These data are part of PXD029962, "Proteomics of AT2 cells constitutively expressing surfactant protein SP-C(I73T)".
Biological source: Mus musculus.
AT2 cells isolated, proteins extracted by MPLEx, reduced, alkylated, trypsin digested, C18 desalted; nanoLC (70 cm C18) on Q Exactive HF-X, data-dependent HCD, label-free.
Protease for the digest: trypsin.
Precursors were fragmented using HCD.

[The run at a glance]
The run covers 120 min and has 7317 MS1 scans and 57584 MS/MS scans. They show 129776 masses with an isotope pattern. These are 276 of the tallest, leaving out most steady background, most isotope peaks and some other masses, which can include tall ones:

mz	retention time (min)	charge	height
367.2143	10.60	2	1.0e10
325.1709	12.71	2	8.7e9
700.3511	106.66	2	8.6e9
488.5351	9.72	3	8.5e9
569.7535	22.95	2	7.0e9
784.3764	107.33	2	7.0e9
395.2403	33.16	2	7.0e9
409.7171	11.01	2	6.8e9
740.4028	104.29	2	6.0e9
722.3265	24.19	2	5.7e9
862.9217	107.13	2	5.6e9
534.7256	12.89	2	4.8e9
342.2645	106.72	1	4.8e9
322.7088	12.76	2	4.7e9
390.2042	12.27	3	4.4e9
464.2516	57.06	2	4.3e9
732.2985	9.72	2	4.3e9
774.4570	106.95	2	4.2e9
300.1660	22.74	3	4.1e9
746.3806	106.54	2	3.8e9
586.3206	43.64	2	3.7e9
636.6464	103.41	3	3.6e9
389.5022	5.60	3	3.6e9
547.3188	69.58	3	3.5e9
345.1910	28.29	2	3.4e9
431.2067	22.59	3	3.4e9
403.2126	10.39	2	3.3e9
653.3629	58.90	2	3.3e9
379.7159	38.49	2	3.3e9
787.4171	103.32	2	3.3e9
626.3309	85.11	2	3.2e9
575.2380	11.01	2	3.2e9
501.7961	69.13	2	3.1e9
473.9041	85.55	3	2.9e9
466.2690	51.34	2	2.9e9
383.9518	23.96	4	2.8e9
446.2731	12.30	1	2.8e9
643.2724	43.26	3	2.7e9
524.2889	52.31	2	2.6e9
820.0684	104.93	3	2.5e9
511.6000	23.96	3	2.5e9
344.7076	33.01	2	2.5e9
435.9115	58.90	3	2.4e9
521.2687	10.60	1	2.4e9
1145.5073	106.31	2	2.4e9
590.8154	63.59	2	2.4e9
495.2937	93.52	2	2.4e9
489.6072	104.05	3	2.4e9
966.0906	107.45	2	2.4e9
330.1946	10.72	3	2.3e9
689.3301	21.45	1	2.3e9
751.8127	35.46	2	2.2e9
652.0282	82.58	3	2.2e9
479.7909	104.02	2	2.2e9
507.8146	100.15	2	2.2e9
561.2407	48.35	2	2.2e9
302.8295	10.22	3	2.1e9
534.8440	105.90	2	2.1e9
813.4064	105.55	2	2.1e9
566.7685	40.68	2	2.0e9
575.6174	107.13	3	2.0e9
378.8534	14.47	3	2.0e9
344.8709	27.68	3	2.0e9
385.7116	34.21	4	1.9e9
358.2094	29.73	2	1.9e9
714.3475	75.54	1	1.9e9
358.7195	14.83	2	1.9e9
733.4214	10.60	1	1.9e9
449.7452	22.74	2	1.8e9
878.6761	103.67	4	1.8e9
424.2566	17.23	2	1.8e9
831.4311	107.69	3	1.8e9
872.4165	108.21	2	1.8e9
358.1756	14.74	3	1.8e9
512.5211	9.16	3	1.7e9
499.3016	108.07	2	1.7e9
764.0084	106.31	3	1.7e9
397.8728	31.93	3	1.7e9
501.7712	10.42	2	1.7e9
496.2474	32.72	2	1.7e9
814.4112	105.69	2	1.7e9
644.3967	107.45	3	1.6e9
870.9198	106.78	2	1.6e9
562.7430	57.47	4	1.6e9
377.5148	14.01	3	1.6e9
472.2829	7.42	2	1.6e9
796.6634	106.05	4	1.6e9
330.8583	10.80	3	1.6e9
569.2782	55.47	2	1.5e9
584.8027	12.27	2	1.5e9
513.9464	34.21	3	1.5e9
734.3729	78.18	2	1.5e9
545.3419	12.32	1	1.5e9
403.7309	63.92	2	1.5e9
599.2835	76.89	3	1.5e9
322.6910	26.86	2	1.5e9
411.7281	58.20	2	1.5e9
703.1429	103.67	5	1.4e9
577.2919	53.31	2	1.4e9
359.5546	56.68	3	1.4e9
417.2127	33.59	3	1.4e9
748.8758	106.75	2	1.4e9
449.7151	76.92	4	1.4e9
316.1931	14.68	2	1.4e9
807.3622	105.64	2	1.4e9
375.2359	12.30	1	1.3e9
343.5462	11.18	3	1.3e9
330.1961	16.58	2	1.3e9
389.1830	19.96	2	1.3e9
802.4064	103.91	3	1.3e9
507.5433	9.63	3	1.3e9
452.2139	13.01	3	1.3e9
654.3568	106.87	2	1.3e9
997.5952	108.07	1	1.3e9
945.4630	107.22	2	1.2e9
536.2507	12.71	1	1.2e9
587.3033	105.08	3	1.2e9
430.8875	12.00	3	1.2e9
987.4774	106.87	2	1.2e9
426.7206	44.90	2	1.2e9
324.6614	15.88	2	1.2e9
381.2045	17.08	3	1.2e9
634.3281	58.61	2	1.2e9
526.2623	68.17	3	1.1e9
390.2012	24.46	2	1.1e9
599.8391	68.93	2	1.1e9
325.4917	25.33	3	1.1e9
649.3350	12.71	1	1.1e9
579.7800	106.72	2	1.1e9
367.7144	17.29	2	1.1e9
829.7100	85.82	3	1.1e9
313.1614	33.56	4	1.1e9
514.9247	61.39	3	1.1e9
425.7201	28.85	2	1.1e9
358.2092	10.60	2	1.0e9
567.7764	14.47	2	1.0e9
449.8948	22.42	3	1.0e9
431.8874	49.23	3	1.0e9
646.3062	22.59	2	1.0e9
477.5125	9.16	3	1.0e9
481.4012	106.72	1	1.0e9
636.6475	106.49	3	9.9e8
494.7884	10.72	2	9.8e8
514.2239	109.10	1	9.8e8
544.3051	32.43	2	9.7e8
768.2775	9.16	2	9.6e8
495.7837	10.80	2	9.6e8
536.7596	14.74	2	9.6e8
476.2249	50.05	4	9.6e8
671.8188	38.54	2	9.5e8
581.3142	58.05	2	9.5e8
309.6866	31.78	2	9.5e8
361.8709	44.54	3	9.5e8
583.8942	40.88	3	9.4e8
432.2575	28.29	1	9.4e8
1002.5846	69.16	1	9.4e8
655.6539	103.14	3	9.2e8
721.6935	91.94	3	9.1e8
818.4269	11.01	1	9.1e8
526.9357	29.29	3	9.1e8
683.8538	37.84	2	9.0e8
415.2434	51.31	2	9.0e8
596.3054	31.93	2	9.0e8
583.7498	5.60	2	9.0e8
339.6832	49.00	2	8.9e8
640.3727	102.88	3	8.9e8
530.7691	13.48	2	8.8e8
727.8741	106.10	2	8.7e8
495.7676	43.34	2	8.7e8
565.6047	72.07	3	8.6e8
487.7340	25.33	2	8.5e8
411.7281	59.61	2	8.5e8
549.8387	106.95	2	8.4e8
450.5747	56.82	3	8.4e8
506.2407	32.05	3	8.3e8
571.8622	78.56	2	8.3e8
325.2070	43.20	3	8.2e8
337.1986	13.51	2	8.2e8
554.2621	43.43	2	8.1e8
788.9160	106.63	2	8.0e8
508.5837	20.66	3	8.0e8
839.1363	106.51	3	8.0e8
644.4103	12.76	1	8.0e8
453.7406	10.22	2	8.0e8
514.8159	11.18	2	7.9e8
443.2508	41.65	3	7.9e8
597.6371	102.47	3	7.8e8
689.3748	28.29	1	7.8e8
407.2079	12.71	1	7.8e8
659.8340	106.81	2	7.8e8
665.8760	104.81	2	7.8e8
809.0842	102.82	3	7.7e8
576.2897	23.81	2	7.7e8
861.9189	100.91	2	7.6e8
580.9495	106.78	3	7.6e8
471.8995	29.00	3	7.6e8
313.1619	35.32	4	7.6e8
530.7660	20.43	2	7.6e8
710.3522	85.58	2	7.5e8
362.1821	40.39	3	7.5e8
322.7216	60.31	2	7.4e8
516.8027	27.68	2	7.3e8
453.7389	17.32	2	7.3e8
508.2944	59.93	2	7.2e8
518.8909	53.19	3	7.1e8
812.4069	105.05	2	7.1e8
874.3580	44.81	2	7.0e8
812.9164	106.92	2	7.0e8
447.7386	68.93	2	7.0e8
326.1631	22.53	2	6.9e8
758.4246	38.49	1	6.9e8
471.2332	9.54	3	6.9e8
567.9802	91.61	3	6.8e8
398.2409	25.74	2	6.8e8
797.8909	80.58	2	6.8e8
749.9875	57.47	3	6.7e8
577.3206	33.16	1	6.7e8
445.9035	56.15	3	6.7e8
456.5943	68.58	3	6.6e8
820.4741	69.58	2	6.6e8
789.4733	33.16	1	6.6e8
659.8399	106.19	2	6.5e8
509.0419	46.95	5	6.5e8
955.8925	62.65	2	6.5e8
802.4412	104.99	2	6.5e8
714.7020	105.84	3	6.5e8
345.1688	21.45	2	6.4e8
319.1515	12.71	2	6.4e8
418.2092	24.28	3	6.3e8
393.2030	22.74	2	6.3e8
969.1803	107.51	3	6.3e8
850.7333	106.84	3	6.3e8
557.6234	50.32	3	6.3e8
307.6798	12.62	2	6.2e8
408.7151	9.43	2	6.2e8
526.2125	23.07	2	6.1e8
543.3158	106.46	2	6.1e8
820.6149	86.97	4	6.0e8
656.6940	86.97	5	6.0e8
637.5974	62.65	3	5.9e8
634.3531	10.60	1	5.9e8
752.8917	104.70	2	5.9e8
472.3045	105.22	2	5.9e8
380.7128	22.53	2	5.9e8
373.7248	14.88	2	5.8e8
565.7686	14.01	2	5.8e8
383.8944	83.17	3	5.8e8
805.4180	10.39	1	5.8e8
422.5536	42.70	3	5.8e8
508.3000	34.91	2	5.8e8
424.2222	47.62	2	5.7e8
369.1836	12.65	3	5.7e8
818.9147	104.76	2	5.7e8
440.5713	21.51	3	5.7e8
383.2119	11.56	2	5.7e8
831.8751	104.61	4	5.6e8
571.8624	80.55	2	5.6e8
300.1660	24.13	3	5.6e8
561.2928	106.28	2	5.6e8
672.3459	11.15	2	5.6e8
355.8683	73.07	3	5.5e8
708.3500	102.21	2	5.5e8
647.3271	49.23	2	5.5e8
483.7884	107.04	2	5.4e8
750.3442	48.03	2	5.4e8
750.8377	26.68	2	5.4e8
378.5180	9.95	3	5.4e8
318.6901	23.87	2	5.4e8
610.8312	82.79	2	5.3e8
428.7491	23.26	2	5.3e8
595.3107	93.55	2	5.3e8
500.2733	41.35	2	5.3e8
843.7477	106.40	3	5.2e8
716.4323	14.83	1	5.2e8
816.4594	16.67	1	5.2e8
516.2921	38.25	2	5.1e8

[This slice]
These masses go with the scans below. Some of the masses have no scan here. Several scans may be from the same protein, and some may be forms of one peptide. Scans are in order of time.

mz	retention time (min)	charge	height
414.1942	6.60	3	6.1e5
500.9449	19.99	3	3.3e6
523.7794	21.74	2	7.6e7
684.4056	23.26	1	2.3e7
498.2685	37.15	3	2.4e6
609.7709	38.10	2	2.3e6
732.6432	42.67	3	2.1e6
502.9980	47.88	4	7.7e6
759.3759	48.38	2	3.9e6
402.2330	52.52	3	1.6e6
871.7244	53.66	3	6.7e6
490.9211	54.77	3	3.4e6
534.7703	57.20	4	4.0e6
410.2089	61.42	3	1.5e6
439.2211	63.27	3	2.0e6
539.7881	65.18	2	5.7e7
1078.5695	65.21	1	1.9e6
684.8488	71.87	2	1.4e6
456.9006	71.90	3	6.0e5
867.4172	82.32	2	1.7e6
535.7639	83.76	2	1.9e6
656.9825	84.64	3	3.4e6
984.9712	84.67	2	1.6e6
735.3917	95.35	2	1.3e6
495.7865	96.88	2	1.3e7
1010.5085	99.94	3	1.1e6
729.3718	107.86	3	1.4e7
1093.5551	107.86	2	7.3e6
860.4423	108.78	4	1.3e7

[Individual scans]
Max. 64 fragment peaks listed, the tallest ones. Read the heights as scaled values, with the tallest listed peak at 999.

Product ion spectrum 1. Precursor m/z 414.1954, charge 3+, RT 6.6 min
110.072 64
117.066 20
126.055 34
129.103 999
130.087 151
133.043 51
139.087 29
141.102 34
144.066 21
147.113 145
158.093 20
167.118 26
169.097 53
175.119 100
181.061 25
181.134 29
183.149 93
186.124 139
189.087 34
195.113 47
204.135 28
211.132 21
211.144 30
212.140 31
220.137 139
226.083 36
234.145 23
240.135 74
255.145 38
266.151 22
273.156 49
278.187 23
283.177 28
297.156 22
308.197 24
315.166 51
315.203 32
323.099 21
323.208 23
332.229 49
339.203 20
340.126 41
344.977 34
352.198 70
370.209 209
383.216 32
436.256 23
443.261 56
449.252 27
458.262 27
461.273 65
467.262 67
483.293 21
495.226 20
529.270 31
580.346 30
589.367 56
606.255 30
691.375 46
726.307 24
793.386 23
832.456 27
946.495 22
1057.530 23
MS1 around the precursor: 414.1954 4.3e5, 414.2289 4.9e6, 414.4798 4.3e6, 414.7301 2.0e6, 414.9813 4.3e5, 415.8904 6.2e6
Peaks accounted for: 147.113 (y1 +K), 234.145 (y2 +S), 495.226 (y4 +TC(+57.02)), 458.262 (b4), 129.103 (y1-H2O), 130.087 (y1-NH3), 606.255 (y5-NH3), 212.140 (b2-H2O), 133.043 (Imm-C(cam))
Leading candidate: KTEVC(+57.02)QTC(+57.02)SK, probability 90%
Probably co-isolated: SGKPPLQNNEKEGKK (4+), giving 273.156 (b3), 332.229 (y3), 370.209 (b4), 461.273 (y4), 467.262 (b5), 580.346 (b6), 589.367 (y5), 832.456 (y7), 946.495 (y8)

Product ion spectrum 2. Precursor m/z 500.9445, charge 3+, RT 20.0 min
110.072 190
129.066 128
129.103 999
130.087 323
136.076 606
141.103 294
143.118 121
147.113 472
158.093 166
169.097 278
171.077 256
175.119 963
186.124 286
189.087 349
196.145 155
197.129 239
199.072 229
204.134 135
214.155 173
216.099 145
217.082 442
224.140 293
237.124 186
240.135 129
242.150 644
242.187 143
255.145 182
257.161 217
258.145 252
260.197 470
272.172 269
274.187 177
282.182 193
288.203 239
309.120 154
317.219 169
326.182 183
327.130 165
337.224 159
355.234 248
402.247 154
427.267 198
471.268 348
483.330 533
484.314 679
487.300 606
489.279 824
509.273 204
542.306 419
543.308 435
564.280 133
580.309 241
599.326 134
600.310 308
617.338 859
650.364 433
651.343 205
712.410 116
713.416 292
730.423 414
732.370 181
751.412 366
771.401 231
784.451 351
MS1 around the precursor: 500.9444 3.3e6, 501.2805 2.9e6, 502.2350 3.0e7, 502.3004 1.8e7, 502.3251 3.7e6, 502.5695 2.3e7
Peaks accounted for: 175.119 (y1 +R), 274.187 (y2 +V), 402.247 (y3 +Q), 489.279 (y4 +S), 617.338 (y5 +Q), 730.423 (y6 +L), 427.267 (b3 +(+57.02)-LKQ), 771.401 (b6 +QSE), 158.093 (y1-NH3), 257.161 (y2-NH3), 471.268 (y4-H2O), 599.326 (y5-H2O), 600.310 (y5-NH3), 712.410 (y6-H2O), 282.182 (b2-NH3), 141.103 (b2-H2O^2), 143.118 (a1)
Leading candidate: (+57.02)-LKQQSELQSQVR, probability 40%; or LK(+57.02)QQSELQSQVR, probability 30%
The doubt is over which residue is modified.

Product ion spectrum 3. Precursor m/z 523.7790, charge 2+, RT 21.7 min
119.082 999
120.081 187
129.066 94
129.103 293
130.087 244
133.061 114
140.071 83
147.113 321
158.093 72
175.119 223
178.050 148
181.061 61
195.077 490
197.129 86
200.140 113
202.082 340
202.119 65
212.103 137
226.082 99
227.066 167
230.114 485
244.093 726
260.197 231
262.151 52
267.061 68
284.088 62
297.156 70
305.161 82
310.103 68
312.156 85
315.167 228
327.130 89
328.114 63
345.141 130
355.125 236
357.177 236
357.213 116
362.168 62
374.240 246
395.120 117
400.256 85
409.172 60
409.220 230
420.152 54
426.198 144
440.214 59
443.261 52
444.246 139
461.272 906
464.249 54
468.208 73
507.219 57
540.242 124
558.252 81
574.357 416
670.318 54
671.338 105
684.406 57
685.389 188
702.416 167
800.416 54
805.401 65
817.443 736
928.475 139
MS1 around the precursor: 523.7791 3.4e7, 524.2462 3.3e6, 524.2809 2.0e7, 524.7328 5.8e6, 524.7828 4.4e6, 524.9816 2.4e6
Peaks accounted for: 147.113 (y1 +K), 260.197 (y2 +I), 374.240 (y3 +N), 461.272 (y4 +S), 574.357 (y5 +I), 702.416 (y6 +Q), 817.443 (y7 +D), 409.220 (y7^2), 230.114 (b2 +TQ), 345.141 (b3 +D), 129.103 (y1-H2O), 130.087 (y1-NH3), 357.213 (y3-NH3), 443.261 (y4-H2O), 444.246 (y4-NH3), 684.406 (y6-H2O), 685.389 (y6-NH3), 800.416 (y7-NH3), 928.475 (y8-NH3), 464.249 (y8-H2O^2), 212.103 (b2-H2O), 327.130 (b3-H2O), 328.114 (b3-NH3), 202.119 (a2), 202.082 (int SN), 244.093 (int QD), 297.156 (int ISN-H2O), 315.167 (int ISN), 357.177 (int DQI)
Leading candidate: TQDQISNIK, probability 99%

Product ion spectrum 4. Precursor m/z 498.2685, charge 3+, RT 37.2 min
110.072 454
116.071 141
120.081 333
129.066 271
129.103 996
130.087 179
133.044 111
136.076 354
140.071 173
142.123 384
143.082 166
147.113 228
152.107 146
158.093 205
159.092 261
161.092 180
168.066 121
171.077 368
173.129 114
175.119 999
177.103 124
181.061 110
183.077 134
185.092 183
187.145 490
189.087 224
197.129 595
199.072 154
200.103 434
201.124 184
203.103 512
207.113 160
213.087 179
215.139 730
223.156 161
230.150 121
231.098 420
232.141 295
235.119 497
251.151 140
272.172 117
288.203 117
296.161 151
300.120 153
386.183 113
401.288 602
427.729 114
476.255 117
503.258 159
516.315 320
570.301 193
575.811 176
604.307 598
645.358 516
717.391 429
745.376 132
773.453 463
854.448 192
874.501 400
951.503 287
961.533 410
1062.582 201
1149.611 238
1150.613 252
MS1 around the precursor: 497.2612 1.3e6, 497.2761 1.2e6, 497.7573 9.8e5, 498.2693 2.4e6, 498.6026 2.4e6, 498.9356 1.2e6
Peaks accounted for: 175.119 (y1 +R), 288.203 (y2 +L), 401.288 (y3 +L), 516.315 (y4 +D), 645.358 (y5 +E), 773.453 (y6 +K), 874.501 (y7 +T), 961.533 (y8 +S), 1062.582 (y9 +T), 1149.611 (y10 +S), 215.139 (b2 +IT), 158.093 (y1-NH3), 197.129 (b2-H2O), 187.145 (a2), 1150.613 (y10 iso1)
Leading candidate: ITESTSTKEDLLR, probability 99%

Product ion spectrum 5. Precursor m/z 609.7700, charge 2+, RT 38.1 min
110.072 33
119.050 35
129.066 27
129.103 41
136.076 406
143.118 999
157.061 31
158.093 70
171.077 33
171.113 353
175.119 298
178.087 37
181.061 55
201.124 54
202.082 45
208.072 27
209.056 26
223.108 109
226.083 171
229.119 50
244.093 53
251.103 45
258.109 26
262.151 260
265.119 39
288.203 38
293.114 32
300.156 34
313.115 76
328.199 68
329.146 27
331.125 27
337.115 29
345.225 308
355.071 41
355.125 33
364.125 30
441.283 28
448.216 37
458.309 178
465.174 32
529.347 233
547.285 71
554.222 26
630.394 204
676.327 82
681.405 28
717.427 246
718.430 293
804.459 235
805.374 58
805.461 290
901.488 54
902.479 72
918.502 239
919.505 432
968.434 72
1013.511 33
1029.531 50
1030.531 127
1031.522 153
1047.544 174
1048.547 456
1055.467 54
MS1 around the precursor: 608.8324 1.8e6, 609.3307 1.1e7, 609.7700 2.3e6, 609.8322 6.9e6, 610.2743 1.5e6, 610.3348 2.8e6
Peaks accounted for: 175.119 (y1 +R), 262.151 (y2 +S), 448.216 (y4 +AD), 547.285 (y5 +V), 676.327 (y6 +E), 805.374 (y7 +E), 968.434 (y8 +Y), 1055.467 (y9 +S), 251.103 (b2 +YS), 158.093 (y1-NH3), 223.108 (a2), 136.076 (Imm-Y)
Leading candidate: YSYEEVADSR, probability 99%

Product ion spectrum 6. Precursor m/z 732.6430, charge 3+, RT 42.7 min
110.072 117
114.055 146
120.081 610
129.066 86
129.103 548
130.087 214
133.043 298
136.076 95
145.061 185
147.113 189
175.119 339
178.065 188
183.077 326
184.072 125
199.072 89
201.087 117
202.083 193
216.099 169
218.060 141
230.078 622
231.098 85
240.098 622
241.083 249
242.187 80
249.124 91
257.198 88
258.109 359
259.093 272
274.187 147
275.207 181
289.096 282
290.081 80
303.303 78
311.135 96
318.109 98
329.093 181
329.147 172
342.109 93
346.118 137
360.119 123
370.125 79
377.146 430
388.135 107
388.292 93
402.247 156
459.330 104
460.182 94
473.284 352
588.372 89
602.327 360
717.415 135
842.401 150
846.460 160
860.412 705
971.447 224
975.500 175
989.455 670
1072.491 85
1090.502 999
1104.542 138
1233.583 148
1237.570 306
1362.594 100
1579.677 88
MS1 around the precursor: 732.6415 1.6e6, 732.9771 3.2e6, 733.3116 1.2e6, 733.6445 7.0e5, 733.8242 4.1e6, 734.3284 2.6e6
Peaks accounted for: 147.113 (y1 +K), 275.207 (y2 +K), 388.292 (y3 +L), 459.330 (y4 +A), 588.372 (y5 +E), 717.415 (y6 +E), 846.460 (y7 +E), 975.500 (y8 +E), 1104.542 (y9 +E), 1233.583 (y10 +E), 1579.677 (y13 +GC(+57.02)E), 114.055 (b1 +(+42.01)-A), 201.087 (b2 +S), 258.109 (b3 +G), 329.147 (b4 +A), 129.103 (y1-H2O), 130.087 (y1-NH3), 257.198 (y2-H2O), 183.077 (b2-H2O), 240.098 (b3-H2O), 311.135 (b4-H2O), 216.099 (int SGA), 289.096 (int GAC(+57.02)), 346.118 (int C(+57.02)QG), 370.125 (int EEE-H2O), 388.135 (int EEE), 133.043 (Imm-C(cam))
Leading candidate: (+42.01)-ASGAC(+57.02)QGC(+57.02)EEEEEEEALKK, probability 99%

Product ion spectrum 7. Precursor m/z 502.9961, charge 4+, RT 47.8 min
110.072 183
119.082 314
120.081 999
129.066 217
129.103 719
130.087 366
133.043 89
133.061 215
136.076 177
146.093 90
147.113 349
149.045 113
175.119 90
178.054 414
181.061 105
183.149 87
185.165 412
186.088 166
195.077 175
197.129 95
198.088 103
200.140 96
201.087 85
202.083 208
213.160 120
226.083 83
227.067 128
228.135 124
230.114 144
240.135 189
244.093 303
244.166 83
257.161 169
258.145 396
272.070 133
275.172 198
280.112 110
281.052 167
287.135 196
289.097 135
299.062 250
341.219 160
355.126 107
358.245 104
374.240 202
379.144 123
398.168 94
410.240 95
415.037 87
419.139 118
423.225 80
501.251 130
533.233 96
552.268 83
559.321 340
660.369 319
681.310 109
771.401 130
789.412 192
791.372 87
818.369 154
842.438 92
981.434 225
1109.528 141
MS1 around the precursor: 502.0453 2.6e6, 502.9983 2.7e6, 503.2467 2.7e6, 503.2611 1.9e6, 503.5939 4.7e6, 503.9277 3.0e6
Peaks accounted for: 147.113 (y1 +K), 423.225 (y3 +FE), 552.268 (y4 +E), 681.310 (y5 +E), 818.369 (y6 +H), 981.434 (y7 +Y), 1109.528 (y8 +K), 230.114 (b2 +TQ), 129.103 (y1-H2O), 130.087 (y1-NH3), 258.145 (y2-H2O), 110.072 (Imm-H), 120.081 (Imm-F), 136.076 (Imm-Y)
Leading candidate: TQDQISNIKYHEEFEK, probability 99%

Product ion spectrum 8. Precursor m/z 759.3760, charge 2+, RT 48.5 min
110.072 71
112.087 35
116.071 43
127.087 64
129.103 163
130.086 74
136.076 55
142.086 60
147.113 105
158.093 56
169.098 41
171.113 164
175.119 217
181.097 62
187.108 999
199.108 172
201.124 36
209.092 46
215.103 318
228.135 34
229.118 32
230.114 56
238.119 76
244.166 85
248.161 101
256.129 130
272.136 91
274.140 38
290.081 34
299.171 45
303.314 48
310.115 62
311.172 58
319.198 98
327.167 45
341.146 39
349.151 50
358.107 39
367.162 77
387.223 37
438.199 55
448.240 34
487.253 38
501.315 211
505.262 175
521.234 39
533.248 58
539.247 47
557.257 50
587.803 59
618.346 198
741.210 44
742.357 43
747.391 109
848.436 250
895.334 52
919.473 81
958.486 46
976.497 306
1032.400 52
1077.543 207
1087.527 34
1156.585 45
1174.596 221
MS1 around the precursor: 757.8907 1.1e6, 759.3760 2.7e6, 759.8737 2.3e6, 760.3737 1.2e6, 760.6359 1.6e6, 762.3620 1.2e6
Peaks accounted for: 147.113 (y1 +K), 248.161 (y2 +T), 319.198 (y3 +A), 448.240 (y4 +E), 505.262 (y5 +G), 618.346 (y6 +L), 747.391 (y7 +E), 848.436 (y8 +T), 919.473 (y9 +A), 976.497 (y10 +G), 1077.543 (y11 +T), 1174.596 (y12 +P), 587.803 (y12^2), 215.103 (b2 +DV), 129.103 (y1-H2O), 130.086 (y1-NH3), 487.253 (y5-H2O), 958.486 (y10-H2O), 1156.585 (y12-H2O), 187.108 (a2), 171.113 (int LG), 181.097 (int PT-H2O), 199.108 (int PT), 201.124 (int VE-CO), 229.118 (int VE), 230.114 (int TGA), 238.119 (int PTG-H2O), 256.129 (int PTG), 327.167 (int PTGA), 557.257 (int PTGATE)
Leading candidate: DVEPTGATELGEATK, probability 99%

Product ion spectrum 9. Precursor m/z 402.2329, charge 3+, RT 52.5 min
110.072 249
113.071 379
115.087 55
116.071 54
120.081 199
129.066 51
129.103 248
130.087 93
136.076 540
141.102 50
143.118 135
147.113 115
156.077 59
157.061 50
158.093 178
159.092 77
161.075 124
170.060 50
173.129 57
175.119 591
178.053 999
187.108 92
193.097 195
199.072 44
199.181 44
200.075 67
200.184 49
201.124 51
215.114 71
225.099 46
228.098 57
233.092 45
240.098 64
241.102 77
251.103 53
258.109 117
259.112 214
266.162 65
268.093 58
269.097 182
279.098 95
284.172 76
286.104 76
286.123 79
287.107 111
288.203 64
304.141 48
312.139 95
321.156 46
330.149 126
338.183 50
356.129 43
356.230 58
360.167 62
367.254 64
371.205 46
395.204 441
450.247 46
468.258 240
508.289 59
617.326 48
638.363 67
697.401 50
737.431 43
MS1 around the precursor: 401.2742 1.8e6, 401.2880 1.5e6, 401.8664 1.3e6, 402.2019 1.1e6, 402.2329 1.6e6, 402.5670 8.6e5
Peaks accounted for: 175.119 (y1 +R), 338.183 (y2 +Y), 395.204 (y3 +G), 508.289 (y4 +L), 356.230 (b3 +KLN), 697.401 (b8), 158.093 (y1-NH3), 321.156 (y2-NH3), 136.076 (Imm-Y)
Leading candidate: KLNIGGGGLGYR, probability 90%

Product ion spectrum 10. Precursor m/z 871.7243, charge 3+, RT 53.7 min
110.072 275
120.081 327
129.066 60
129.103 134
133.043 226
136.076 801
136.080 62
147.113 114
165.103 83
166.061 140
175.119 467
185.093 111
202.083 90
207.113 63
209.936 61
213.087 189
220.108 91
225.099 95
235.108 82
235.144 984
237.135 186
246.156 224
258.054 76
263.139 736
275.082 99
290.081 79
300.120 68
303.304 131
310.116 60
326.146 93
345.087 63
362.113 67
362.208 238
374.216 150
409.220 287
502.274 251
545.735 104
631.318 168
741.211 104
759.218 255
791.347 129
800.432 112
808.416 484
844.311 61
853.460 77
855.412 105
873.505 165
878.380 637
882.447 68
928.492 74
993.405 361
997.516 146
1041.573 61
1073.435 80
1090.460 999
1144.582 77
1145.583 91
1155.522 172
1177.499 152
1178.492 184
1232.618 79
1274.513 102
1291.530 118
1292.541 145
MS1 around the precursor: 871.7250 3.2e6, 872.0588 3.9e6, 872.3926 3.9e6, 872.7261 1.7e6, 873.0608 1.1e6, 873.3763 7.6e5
Peaks accounted for: 175.119 (y1 +R), 246.156 (y2 +A), 374.216 (y3 +Q), 502.274 (y4 +Q), 631.318 (y5 +E), 791.347 (y6 +C(+57.02)), 878.380 (y7 +S), 993.405 (y8 +D), 1090.460 (y9 +P), 545.735 (y9^2), 1177.499 (y10 +S), 1291.530 (y11 +N), 263.139 (b2 +YV), 362.208 (b3 +V), 800.432 (b7), 928.492 (b9 +AG), 1073.435 (y9-NH3), 1274.513 (y11-NH3), 853.460 (b8-H2O), 997.516 (b10-H2O), 1144.582 (b11-H2O), 235.144 (a2), 129.066 (int AG), 185.093 (int SP), 202.083 (int NS), 207.113 (int SF-CO), 213.087 (int PD), 225.099 (int SH), 235.108 (int SF), 275.082 (int C(+57.02)N), 290.081 (int C(+57.02)E), 300.120 (int SPD), 326.146 (int SHT), 362.113 (int C(+57.02)NS), 110.072 (Imm-H), 120.081 (Imm-F), 133.043 (Imm-C(cam)), 136.076 (Imm-Y), 1145.583 (b11-H2O iso1), 1292.541 (y11 iso1)
Leading candidate: YVVISHTAGSFC(+57.02)NSPDSC(+57.02)EQQAR, probability 99%

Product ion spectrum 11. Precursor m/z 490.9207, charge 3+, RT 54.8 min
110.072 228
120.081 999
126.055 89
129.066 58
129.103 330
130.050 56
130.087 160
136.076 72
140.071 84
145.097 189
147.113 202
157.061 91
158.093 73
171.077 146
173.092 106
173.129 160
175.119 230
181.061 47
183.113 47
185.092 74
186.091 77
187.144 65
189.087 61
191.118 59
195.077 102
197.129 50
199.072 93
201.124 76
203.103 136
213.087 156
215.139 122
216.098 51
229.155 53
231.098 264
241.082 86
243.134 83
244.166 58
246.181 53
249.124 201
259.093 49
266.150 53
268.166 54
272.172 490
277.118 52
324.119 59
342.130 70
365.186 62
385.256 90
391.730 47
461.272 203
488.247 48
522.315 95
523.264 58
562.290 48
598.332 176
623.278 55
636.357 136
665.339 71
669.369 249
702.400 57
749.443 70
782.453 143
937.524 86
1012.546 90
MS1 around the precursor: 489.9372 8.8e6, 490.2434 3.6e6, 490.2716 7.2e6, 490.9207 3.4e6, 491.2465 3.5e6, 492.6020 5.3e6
Peaks accounted for: 147.113 (y1 +K), 246.181 (y2 +V), 461.272 (y4 +SQ), 598.332 (y5 +H), 669.369 (y6 +A), 782.453 (y7 +I), 391.730 (y7^2), 1012.546 (y9 +TE), 129.103 (y1-H2O), 130.087 (y1-NH3), 229.155 (y2-NH3), 562.290 (y10-H2O^2), 199.072 (b2-H2O), 189.087 (a2), 110.072 (Imm-H)
Leading candidate: ESLETEIAHSQVK, probability 99%

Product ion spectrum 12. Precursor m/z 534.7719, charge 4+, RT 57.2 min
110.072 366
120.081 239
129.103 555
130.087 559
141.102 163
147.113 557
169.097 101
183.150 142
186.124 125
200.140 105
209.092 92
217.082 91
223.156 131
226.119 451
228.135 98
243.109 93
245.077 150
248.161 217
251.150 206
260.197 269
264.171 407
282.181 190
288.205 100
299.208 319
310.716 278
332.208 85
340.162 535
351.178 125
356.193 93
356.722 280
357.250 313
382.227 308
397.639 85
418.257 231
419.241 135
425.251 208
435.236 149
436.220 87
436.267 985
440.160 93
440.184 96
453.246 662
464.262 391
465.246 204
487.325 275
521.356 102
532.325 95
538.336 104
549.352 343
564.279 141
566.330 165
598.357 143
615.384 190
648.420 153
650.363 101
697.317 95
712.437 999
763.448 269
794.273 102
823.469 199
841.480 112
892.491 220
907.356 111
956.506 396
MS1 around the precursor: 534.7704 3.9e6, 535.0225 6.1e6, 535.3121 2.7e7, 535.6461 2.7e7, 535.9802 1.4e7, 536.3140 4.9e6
Peaks accounted for: 147.113 (y1 +K), 260.197 (y2 +L), 357.250 (y3 +P), 440.160 (b3 +(+42.01)-MEH), 794.273 (b6 +HC(+57.02)G), 397.639 (b6^2), 907.356 (b7 +L), 129.103 (y1-H2O), 130.087 (y1-NH3), 110.072 (Imm-H)
Leading candidate: (+42.01)-MEHHC(+57.02)GLITSNKETVPLK, probability 90%

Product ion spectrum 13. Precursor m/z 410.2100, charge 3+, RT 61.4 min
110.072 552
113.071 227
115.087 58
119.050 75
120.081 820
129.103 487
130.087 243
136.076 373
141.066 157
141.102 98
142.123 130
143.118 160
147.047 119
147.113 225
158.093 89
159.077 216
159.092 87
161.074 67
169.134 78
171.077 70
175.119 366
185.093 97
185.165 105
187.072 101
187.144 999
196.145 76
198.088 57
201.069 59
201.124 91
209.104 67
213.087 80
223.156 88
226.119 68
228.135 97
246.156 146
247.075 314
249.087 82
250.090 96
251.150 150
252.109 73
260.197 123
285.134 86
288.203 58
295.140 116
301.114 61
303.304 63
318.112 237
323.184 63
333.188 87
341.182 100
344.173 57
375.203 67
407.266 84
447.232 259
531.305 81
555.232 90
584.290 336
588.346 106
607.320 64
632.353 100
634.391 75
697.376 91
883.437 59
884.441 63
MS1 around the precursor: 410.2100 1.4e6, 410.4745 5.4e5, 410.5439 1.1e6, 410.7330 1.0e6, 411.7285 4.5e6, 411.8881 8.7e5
Peaks accounted for: 175.119 (y1 +R), 333.188 (y3 +AS), 447.232 (y4 +N), 584.290 (y5 +H), 697.376 (y6 +L), 883.437 (y8 +DA), 158.093 (y1-NH3), 187.144 (a2), 318.112 (int MDA), 110.072 (Imm-H), 884.441 (y8 iso1)
Leading candidate: TIMDALHNASR, probability 99%

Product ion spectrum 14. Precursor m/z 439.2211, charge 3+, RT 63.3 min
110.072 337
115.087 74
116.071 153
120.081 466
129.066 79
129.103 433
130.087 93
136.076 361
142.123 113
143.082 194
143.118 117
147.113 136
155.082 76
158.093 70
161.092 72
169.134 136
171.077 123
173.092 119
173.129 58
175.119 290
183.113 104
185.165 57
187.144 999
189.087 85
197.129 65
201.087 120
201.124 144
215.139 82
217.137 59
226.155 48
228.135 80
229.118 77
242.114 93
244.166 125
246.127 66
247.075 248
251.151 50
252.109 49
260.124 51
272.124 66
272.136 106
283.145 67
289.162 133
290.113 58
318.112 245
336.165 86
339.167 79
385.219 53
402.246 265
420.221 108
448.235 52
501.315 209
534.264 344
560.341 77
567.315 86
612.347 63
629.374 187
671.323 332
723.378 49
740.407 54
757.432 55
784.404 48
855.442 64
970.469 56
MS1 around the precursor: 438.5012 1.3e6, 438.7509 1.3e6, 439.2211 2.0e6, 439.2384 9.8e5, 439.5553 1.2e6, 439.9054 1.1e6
Relative to scan 13, the neutral mass is about 87.03 Da heavier. Moved by the same mass: scan 13's y3 to 420.221 (y4 here), y4 to 534.264 (y5 here), y5 to 671.323 (y6 here), y6 to 784.404 (y7 here), y8 to 970.469 (y9 here).
Peaks accounted for: 420.221 (y4), 534.264 (y5 +N), 671.323 (y6 +H), 336.165 (y6^2), 784.404 (y7 +L), 855.442 (y8 +A), 970.469 (y9 +D), 215.139 (b2 +TI), 197.129 (b2-H2O), 187.144 (a2), 318.112 (int MDA), 110.072 (Imm-H)
Leading candidate: TIMDALHNASRS, probability 99%

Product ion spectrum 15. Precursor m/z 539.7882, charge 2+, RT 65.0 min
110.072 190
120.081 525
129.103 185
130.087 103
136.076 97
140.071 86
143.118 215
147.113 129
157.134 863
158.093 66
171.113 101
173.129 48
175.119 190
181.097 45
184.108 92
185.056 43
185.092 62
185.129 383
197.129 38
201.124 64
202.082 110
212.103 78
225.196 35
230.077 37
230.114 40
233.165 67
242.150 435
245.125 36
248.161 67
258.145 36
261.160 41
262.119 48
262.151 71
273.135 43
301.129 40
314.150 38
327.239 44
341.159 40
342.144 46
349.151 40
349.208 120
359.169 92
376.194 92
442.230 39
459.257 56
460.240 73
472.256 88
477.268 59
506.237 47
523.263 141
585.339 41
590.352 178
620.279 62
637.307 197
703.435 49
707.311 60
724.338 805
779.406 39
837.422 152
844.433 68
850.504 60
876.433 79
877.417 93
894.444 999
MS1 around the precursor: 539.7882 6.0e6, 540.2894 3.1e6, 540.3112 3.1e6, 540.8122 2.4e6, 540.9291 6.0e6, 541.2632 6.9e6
Peaks accounted for: 175.119 (y1 +R), 262.151 (y2 +S), 376.194 (y3 +N), 523.263 (y4 +F), 637.307 (y5 +N), 724.338 (y6 +S), 837.422 (y7 +L), 894.444 (y8 +G), 185.129 (b2 +AL), 242.150 (b3 +G), 158.093 (y1-NH3), 245.125 (y2-NH3), 359.169 (y3-NH3), 506.237 (y4-NH3), 620.279 (y5-NH3), 707.311 (y6-NH3), 876.433 (y8-H2O), 877.417 (y8-NH3), 157.134 (a2), 143.118 (int LG-CO), 171.113 (int LG), 173.129 (int LS-CO), 201.124 (int LS), 202.082 (int SN), 258.145 (int GLS), 262.119 (int NF), 349.151 (int SNF), 120.081 (Imm-F)
Leading candidate: ALGLSNFNSR, probability 99%

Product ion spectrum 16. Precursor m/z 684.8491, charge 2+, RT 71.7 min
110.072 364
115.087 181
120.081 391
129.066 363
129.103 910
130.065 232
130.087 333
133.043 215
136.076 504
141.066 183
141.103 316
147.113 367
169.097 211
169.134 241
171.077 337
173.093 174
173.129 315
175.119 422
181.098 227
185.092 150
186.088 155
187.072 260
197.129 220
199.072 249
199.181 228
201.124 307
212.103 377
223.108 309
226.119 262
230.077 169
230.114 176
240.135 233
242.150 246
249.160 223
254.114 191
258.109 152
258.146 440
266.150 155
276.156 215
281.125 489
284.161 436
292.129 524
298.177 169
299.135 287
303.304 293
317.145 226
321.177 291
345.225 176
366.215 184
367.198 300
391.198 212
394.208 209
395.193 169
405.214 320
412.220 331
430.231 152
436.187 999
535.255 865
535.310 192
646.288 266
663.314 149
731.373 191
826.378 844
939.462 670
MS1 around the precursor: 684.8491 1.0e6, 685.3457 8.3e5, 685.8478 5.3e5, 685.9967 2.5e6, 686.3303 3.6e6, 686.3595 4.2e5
Peaks accounted for: 147.113 (y1 +K), 276.156 (y2 +E), 436.187 (y3 +C(+57.02)), 535.255 (y4 +V), 663.314 (y5 +Q), 826.378 (y6 +Y), 939.462 (y7 +I), 129.066 (b2 +GA), 230.114 (b3 +T), 317.145 (b4 +S), 430.231 (b5 +L), 129.103 (y1-H2O), 130.087 (y1-NH3), 258.146 (y2-H2O), 646.288 (y5-NH3), 212.103 (b3-H2O), 299.135 (b4-H2O), 412.220 (b5-H2O), 391.198 (int YQV), 405.214 (int IYQ), 133.043 (Imm-C(cam)), 136.076 (Imm-Y)
Leading candidate: GATSLIYQVC(+57.02)EK, probability 99%

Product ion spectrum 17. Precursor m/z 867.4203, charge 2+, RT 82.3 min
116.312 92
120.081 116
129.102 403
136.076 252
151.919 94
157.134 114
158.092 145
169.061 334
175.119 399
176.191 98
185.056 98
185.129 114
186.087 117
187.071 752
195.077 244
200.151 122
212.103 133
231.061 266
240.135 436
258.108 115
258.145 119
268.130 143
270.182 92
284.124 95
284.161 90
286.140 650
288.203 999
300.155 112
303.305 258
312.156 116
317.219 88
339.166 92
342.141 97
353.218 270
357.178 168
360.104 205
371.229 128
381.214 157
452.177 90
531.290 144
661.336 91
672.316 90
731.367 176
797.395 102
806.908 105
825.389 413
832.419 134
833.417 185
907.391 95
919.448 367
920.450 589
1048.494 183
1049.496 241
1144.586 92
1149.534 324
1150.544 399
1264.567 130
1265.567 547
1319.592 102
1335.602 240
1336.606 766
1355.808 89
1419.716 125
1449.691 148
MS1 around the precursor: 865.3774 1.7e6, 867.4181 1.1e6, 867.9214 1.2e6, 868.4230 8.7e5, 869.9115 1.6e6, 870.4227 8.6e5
Peaks accounted for: 175.119 (y1 +R), 288.203 (y2 +L), 531.290 (y4 +QD), 731.367 (y6 +AE), 832.419 (y7 +T), 919.448 (y8 +S), 1048.494 (y9 +E), 1149.534 (y10 +T), 1264.567 (y11 +D), 1335.602 (y12 +A), 187.071 (b2 +EG), 286.140 (b3 +V), 158.092 (y1-NH3), 169.061 (b2-H2O), 268.130 (b3-H2O), 381.214 (b4-H2O), 258.145 (a3), 270.182 (int GVI), 300.155 (int IAD), 357.178 (int QDL), 1049.496 (y9 iso1), 1150.544 (y10 iso1)
Leading candidate: EGVIADTESTAEQDLR, probability 99%

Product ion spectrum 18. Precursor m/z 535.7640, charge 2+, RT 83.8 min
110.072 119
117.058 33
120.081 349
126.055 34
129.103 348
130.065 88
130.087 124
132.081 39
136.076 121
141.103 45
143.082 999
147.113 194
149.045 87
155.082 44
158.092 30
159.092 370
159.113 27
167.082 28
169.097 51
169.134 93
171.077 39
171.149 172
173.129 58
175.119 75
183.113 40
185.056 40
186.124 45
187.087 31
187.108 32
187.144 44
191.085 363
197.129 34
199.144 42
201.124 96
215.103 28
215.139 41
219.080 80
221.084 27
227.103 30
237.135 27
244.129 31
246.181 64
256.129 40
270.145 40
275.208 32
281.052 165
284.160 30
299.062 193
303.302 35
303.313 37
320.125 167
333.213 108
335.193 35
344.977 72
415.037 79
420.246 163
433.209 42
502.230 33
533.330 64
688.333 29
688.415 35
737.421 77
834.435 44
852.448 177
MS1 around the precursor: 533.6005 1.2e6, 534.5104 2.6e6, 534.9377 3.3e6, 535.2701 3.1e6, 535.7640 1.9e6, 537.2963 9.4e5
Peaks accounted for: 147.113 (y1 +K), 246.181 (y2 +V), 333.213 (y3 +S), 420.246 (y4 +S), 533.330 (y5 +L), 737.421 (y7 +GF), 852.448 (y8 +D), 219.080 (b2 +SM), 129.103 (y1-H2O), 130.087 (y1-NH3), 834.435 (y8-H2O), 191.085 (a2), 320.125 (int DGF), 433.209 (int DGFL), 120.081 (Imm-F)
Leading candidate: SMDGFLSSVK, probability 99%

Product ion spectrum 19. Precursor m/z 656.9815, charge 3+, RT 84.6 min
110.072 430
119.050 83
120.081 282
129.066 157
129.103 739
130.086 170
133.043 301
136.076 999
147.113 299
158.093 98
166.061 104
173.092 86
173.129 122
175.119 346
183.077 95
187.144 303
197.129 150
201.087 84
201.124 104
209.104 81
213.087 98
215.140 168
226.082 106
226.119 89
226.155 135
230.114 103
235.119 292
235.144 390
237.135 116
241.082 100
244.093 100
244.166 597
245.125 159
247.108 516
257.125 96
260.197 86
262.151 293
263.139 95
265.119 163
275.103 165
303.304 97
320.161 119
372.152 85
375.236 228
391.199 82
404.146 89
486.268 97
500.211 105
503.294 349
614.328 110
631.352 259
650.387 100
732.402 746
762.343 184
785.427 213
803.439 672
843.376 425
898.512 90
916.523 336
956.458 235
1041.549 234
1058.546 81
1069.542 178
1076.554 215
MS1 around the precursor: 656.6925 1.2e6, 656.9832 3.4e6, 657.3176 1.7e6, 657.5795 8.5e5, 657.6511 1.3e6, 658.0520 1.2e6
Peaks accounted for: 175.119 (y1 +R), 262.151 (y2 +S), 375.236 (y3 +L), 503.294 (y4 +Q), 631.352 (y5 +Q), 732.402 (y6 +T), 803.439 (y7 +A), 916.523 (y8 +L), 1076.554 (y9 +C(+57.02)), 263.139 (b2 +VY), 320.161 (b3 +G), 391.199 (b4 +A), 762.343 (b7 +QNE), 158.093 (y1-NH3), 486.268 (y4-NH3), 614.328 (y5-NH3), 785.427 (y7-H2O), 898.512 (y8-H2O), 1058.546 (y9-H2O), 235.144 (a2), 129.066 (int GA), 173.092 (int AT), 173.129 (int LS-CO), 201.124 (int LS), 226.082 (int NE-H2O), 230.114 (int TQ), 244.093 (int NE), 257.125 (int QQ), 372.152 (int QNE), 133.043 (Imm-C(cam)), 136.076 (Imm-Y)
Leading candidate: VYGAQNEMC(+57.02)LATQQLSR, probability 99%

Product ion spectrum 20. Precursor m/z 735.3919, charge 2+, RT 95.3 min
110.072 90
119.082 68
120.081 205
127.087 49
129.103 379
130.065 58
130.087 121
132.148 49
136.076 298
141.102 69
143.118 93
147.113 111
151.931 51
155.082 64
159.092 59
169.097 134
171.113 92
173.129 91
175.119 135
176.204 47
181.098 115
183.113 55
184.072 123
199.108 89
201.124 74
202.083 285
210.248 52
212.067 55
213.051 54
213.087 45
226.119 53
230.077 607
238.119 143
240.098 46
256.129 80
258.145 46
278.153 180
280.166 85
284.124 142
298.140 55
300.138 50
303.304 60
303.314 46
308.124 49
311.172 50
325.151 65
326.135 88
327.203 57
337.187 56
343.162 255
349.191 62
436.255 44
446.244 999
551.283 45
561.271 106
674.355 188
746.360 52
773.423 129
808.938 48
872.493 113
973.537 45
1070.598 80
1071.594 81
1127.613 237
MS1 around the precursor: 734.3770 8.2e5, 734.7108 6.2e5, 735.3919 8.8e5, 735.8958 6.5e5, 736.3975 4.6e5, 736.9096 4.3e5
Peaks accounted for: 147.113 (y1 +K), 278.153 (y2 +M), 349.191 (y3 +A), 446.244 (y4 +P), 561.271 (y5 +D), 674.355 (y6 +L), 773.423 (y7 +V), 872.493 (y8 +V), 973.537 (y9 +T), 1070.598 (y10 +P), 1127.613 (y11 +G), 230.077 (b2 +ND), 343.162 (b3 +I), 129.103 (y1-H2O), 130.087 (y1-NH3), 212.067 (b2-H2O), 213.051 (b2-NH3), 325.151 (b3-H2O), 326.135 (b3-NH3), 202.083 (a2), 127.087 (int GP-CO), 141.102 (int PA-CO), 143.118 (int IG-CO), 155.082 (int GP), 169.097 (int PA), 171.113 (int IG), 173.129 (int TV-CO), 181.098 (int PT-H2O), 183.113 (int TV-H2O), 199.108 (int PT), 201.124 (int TV), 213.087 (int DP), 238.119 (int GPT-H2O), 256.129 (int GPT), 284.124 (int DPA), 300.138 (int PAM), 1071.594 (y10 iso1)
Leading candidate: NDIGPTVVLDPAMK, probability 99%

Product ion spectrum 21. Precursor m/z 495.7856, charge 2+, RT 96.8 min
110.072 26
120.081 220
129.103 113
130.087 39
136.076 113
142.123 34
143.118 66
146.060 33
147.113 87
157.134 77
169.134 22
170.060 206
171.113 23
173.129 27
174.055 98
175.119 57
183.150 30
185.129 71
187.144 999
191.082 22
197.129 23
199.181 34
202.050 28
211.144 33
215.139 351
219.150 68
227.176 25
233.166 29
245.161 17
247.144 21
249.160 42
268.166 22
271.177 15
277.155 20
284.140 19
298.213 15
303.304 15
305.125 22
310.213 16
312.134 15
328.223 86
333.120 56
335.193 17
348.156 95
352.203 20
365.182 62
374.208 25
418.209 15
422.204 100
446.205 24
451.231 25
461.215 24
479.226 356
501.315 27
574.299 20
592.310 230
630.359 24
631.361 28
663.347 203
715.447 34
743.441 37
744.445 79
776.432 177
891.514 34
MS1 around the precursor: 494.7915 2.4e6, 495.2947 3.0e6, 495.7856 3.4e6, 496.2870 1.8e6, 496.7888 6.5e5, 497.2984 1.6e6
Peaks accounted for: 175.119 (y1 +R), 663.347 (y6), 776.432 (y7 +L), 215.139 (b2 +TL), 328.223 (b3 +L), 197.129 (b2-H2O), 310.213 (b3-H2O), 187.144 (a2)
Leading candidate: TLLNSTVSR, probability 75%

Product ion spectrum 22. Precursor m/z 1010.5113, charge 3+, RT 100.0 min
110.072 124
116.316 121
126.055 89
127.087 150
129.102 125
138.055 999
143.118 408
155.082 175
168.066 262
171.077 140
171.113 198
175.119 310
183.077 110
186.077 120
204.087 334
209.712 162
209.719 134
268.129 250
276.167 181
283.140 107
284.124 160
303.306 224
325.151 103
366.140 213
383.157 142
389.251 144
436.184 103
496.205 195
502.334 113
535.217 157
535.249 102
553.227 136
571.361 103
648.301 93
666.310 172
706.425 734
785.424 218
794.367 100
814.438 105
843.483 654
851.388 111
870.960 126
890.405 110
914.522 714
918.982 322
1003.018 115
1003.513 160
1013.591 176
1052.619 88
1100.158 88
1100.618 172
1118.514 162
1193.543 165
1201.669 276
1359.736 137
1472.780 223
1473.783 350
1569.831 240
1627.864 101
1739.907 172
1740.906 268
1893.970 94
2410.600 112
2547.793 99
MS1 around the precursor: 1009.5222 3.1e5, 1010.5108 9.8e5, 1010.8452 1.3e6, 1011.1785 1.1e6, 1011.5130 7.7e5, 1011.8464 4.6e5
Peaks accounted for: 175.119 (y1 +R), 276.167 (y2 +T), 389.251 (y3 +I), 502.334 (y4 +L), 706.425 (y6 +GF), 843.483 (y7 +H), 914.522 (y8 +A), 1013.591 (y9 +V), 1100.618 (y10 +S), 1201.669 (y11 +T), 1359.736 (y13 +GT), 1472.780 (y14 +P(+15.99)), 1569.831 (y15 +P), 785.424 (y15^2), 1739.907 (y17 +P(+15.99)G), 918.982 (y18^2 +P), 1893.970 (y19 +G), 171.113 (b2 +GL), 1193.543 (b13), 1003.018 (y20-NH3^2), 268.129 (b3-H2O), 325.151 (b4-H2O), 535.249 (b6-H2O), 1118.514 (b12-H2O), 143.118 (a2), 127.087 (int GP-CO), 155.082 (int GP), 171.077 (int P(+15.99)G), 283.140 (int QGP), 284.124 (int P(+15.99)GP(+15.99)), 383.157 (int DGPP(+15.99)), 496.205 (int PP(+15.99)GP(+15.99)D), 553.227 (int PP(+15.99)GP(+15.99)DG), 110.072 (Imm-H), 1003.513 (y20-NH3^2 iso1), 1473.783 (y14 iso1), 1740.906 (y17 iso1)
Leading candidate: GLDGPP(+15.99)GP(+15.99)DGLQGPP(+15.99)GPP(+15.99)GTTSVAHGFLITR, probability 45%; or GLDGP(+15.99)P(+15.99)GPDGLQGPP(+15.99)GPP(+15.99)GTTSVAHGFLITR, probability 15%
The doubt is over which residue is modified.

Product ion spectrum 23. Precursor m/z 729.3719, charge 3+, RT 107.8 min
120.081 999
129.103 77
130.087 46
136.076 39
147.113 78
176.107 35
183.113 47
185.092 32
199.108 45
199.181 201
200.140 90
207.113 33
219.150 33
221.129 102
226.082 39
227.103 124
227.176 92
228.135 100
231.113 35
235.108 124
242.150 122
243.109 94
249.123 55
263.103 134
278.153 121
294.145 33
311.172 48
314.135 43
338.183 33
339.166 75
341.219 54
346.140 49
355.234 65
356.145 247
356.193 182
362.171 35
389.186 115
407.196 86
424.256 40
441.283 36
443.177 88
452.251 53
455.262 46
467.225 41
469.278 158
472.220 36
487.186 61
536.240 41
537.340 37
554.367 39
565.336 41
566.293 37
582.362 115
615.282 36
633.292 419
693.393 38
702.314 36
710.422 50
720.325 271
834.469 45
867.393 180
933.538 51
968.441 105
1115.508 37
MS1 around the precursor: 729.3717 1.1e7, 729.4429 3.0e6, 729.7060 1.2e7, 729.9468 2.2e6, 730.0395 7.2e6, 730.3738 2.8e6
Peaks accounted for: 147.113 (y1 +K), 278.153 (y2 +M), 407.196 (y3 +E), 536.240 (y4 +E), 633.292 (y5 +P), 720.325 (y6 +S), 867.393 (y7 +F), 968.441 (y8 +T), 1115.508 (y9 +F), 227.176 (b2 +IL), 355.234 (b3 +Q), 469.278 (b4 +N), 582.362 (b5 +I), 710.422 (b6 +Q), 129.103 (y1-H2O), 130.087 (y1-NH3), 389.186 (y3-H2O), 615.282 (y5-H2O), 702.314 (y6-H2O), 452.251 (b4-NH3), 565.336 (b5-NH3), 693.393 (b6-NH3), 199.181 (a2), 441.283 (a4), 554.367 (a5), 185.092 (int SP), 199.108 (int PE-CO), 200.140 (int NI-CO), 207.113 (int FS-CO), 221.129 (int FT-CO), 227.103 (int PE), 228.135 (int NI), 231.113 (int FT-H2O), 235.108 (int FS), 242.150 (int LQ), 243.109 (int QN), 249.123 (int FT), 263.103 (int FD), 314.135 (int SPE), 341.219 (int IQV), 356.145 (int PEE), 356.193 (int LQN), 362.171 (int VFD), 443.177 (int SPEE), 455.262 (int NIQV), 487.186 (int PEEM), 120.081 (Imm-F)
Leading candidate: ILQNIQVFDFTFSPEEMK, probability 99%

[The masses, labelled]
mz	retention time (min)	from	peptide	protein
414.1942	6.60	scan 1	KTEVC(+57.02)QTC(+57.02)SK	Rbm22
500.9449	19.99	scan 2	(+57.02)-LKQQSELQSQVR (only a guess)	Lasp1, if the peptide is right
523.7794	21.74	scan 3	TQDQISNIK	Lasp1
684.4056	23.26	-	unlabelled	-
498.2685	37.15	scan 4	ITESTSTKEDLLR	Stag2
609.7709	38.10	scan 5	YSYEEVADSR	Lrrk2
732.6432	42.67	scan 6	(+42.01)-ASGAC(+57.02)QGC(+57.02)EEEEEEEALKK	Lrrk2
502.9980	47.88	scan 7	TQDQISNIKYHEEFEK	Lasp1
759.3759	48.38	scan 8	DVEPTGATELGEATK	Erich3
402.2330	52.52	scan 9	KLNIGGGGLGYR	Ddx42
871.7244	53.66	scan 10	YVVISHTAGSFC(+57.02)NSPDSC(+57.02)EQQAR	Pglyrp1
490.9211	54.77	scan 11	ESLETEIAHSQVK	Ift74
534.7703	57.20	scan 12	(+42.01)-MEHHC(+57.02)GLITSNKETVPLK	Vwa5a
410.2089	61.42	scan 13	TIMDALHNASR	Ift74
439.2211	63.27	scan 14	TIMDALHNASRS	Ift74
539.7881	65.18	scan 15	ALGLSNFNSR	Akr1a1
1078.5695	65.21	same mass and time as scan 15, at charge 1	ALGLSNFNSR	Akr1a1
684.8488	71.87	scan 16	GATSLIYQVC(+57.02)EK	Lrrk2
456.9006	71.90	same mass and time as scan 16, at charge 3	GATSLIYQVC(+57.02)EK	Lrrk2
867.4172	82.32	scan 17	EGVIADTESTAEQDLR	Erich3
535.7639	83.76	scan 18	SMDGFLSSVK	Appl2
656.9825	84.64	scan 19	VYGAQNEMC(+57.02)LATQQLSR	Appl2
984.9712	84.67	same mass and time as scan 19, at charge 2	VYGAQNEMC(+57.02)LATQQLSR	Appl2
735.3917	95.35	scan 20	NDIGPTVVLDPAMK	Lrrk2
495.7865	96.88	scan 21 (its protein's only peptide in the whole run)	TLLNSTVSR (uncertain)	Vti1b, if the peptide is right (rests on one peptide)
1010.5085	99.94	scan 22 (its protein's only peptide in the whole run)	GLDGPP(+15.99)GP(+15.99)DGLQGPP(+15.99)GPP(+15.99)GTTSVAHGFLITR (only a guess)	a variant or close relative of Col4a1, if the peptide is right (rests on one peptide)
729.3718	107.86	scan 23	ILQNIQVFDFTFSPEEMK	Akr1a1
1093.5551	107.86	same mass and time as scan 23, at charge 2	ILQNIQVFDFTFSPEEMK	Akr1a1
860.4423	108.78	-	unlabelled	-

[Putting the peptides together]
- Scans 3 and 7: 2 peptides of LIM and SH3 domain protein 1 (Lasp1, Q61792). These scans cover residues 113-128 of its 263 residues. Scan 2 may belong here too.
- Scans 5, 6, 16 and 20: 4 peptides of Leucine-rich repeat serine/threonine-protein kinase 2 (Lrrk2, Q5S006). These scans cover residues 2-20, 740-751, 1068-1081 and 2189-2198 of its 2527 residues.
- Scans 8 and 17: 2 peptides of Glutamate rich 3 (Erich3, F6QRE9). These scans cover residues 1210-1225 and 1305-1319 of its 1637 residues.
- Scans 11, 13 and 14: 3 peptides of Intraflagellar transport protein 74 homolog (Ift74, Q8BKE9). These scans cover residues 259-271 and 589-600 of its 600 residues.
- Scans 15 and 23: 2 peptides of Aldo-keto reductase family 1 member A1 (Akr1a1, Q9JII6). These scans cover residues 158-167 and 270-287 of its 325 residues.
- Scans 18 and 19: 2 peptides of DCC-interacting protein 13-beta (Appl2, Q8K3G9). These scans cover residues 47-63 and 221-230 of its 662 residues.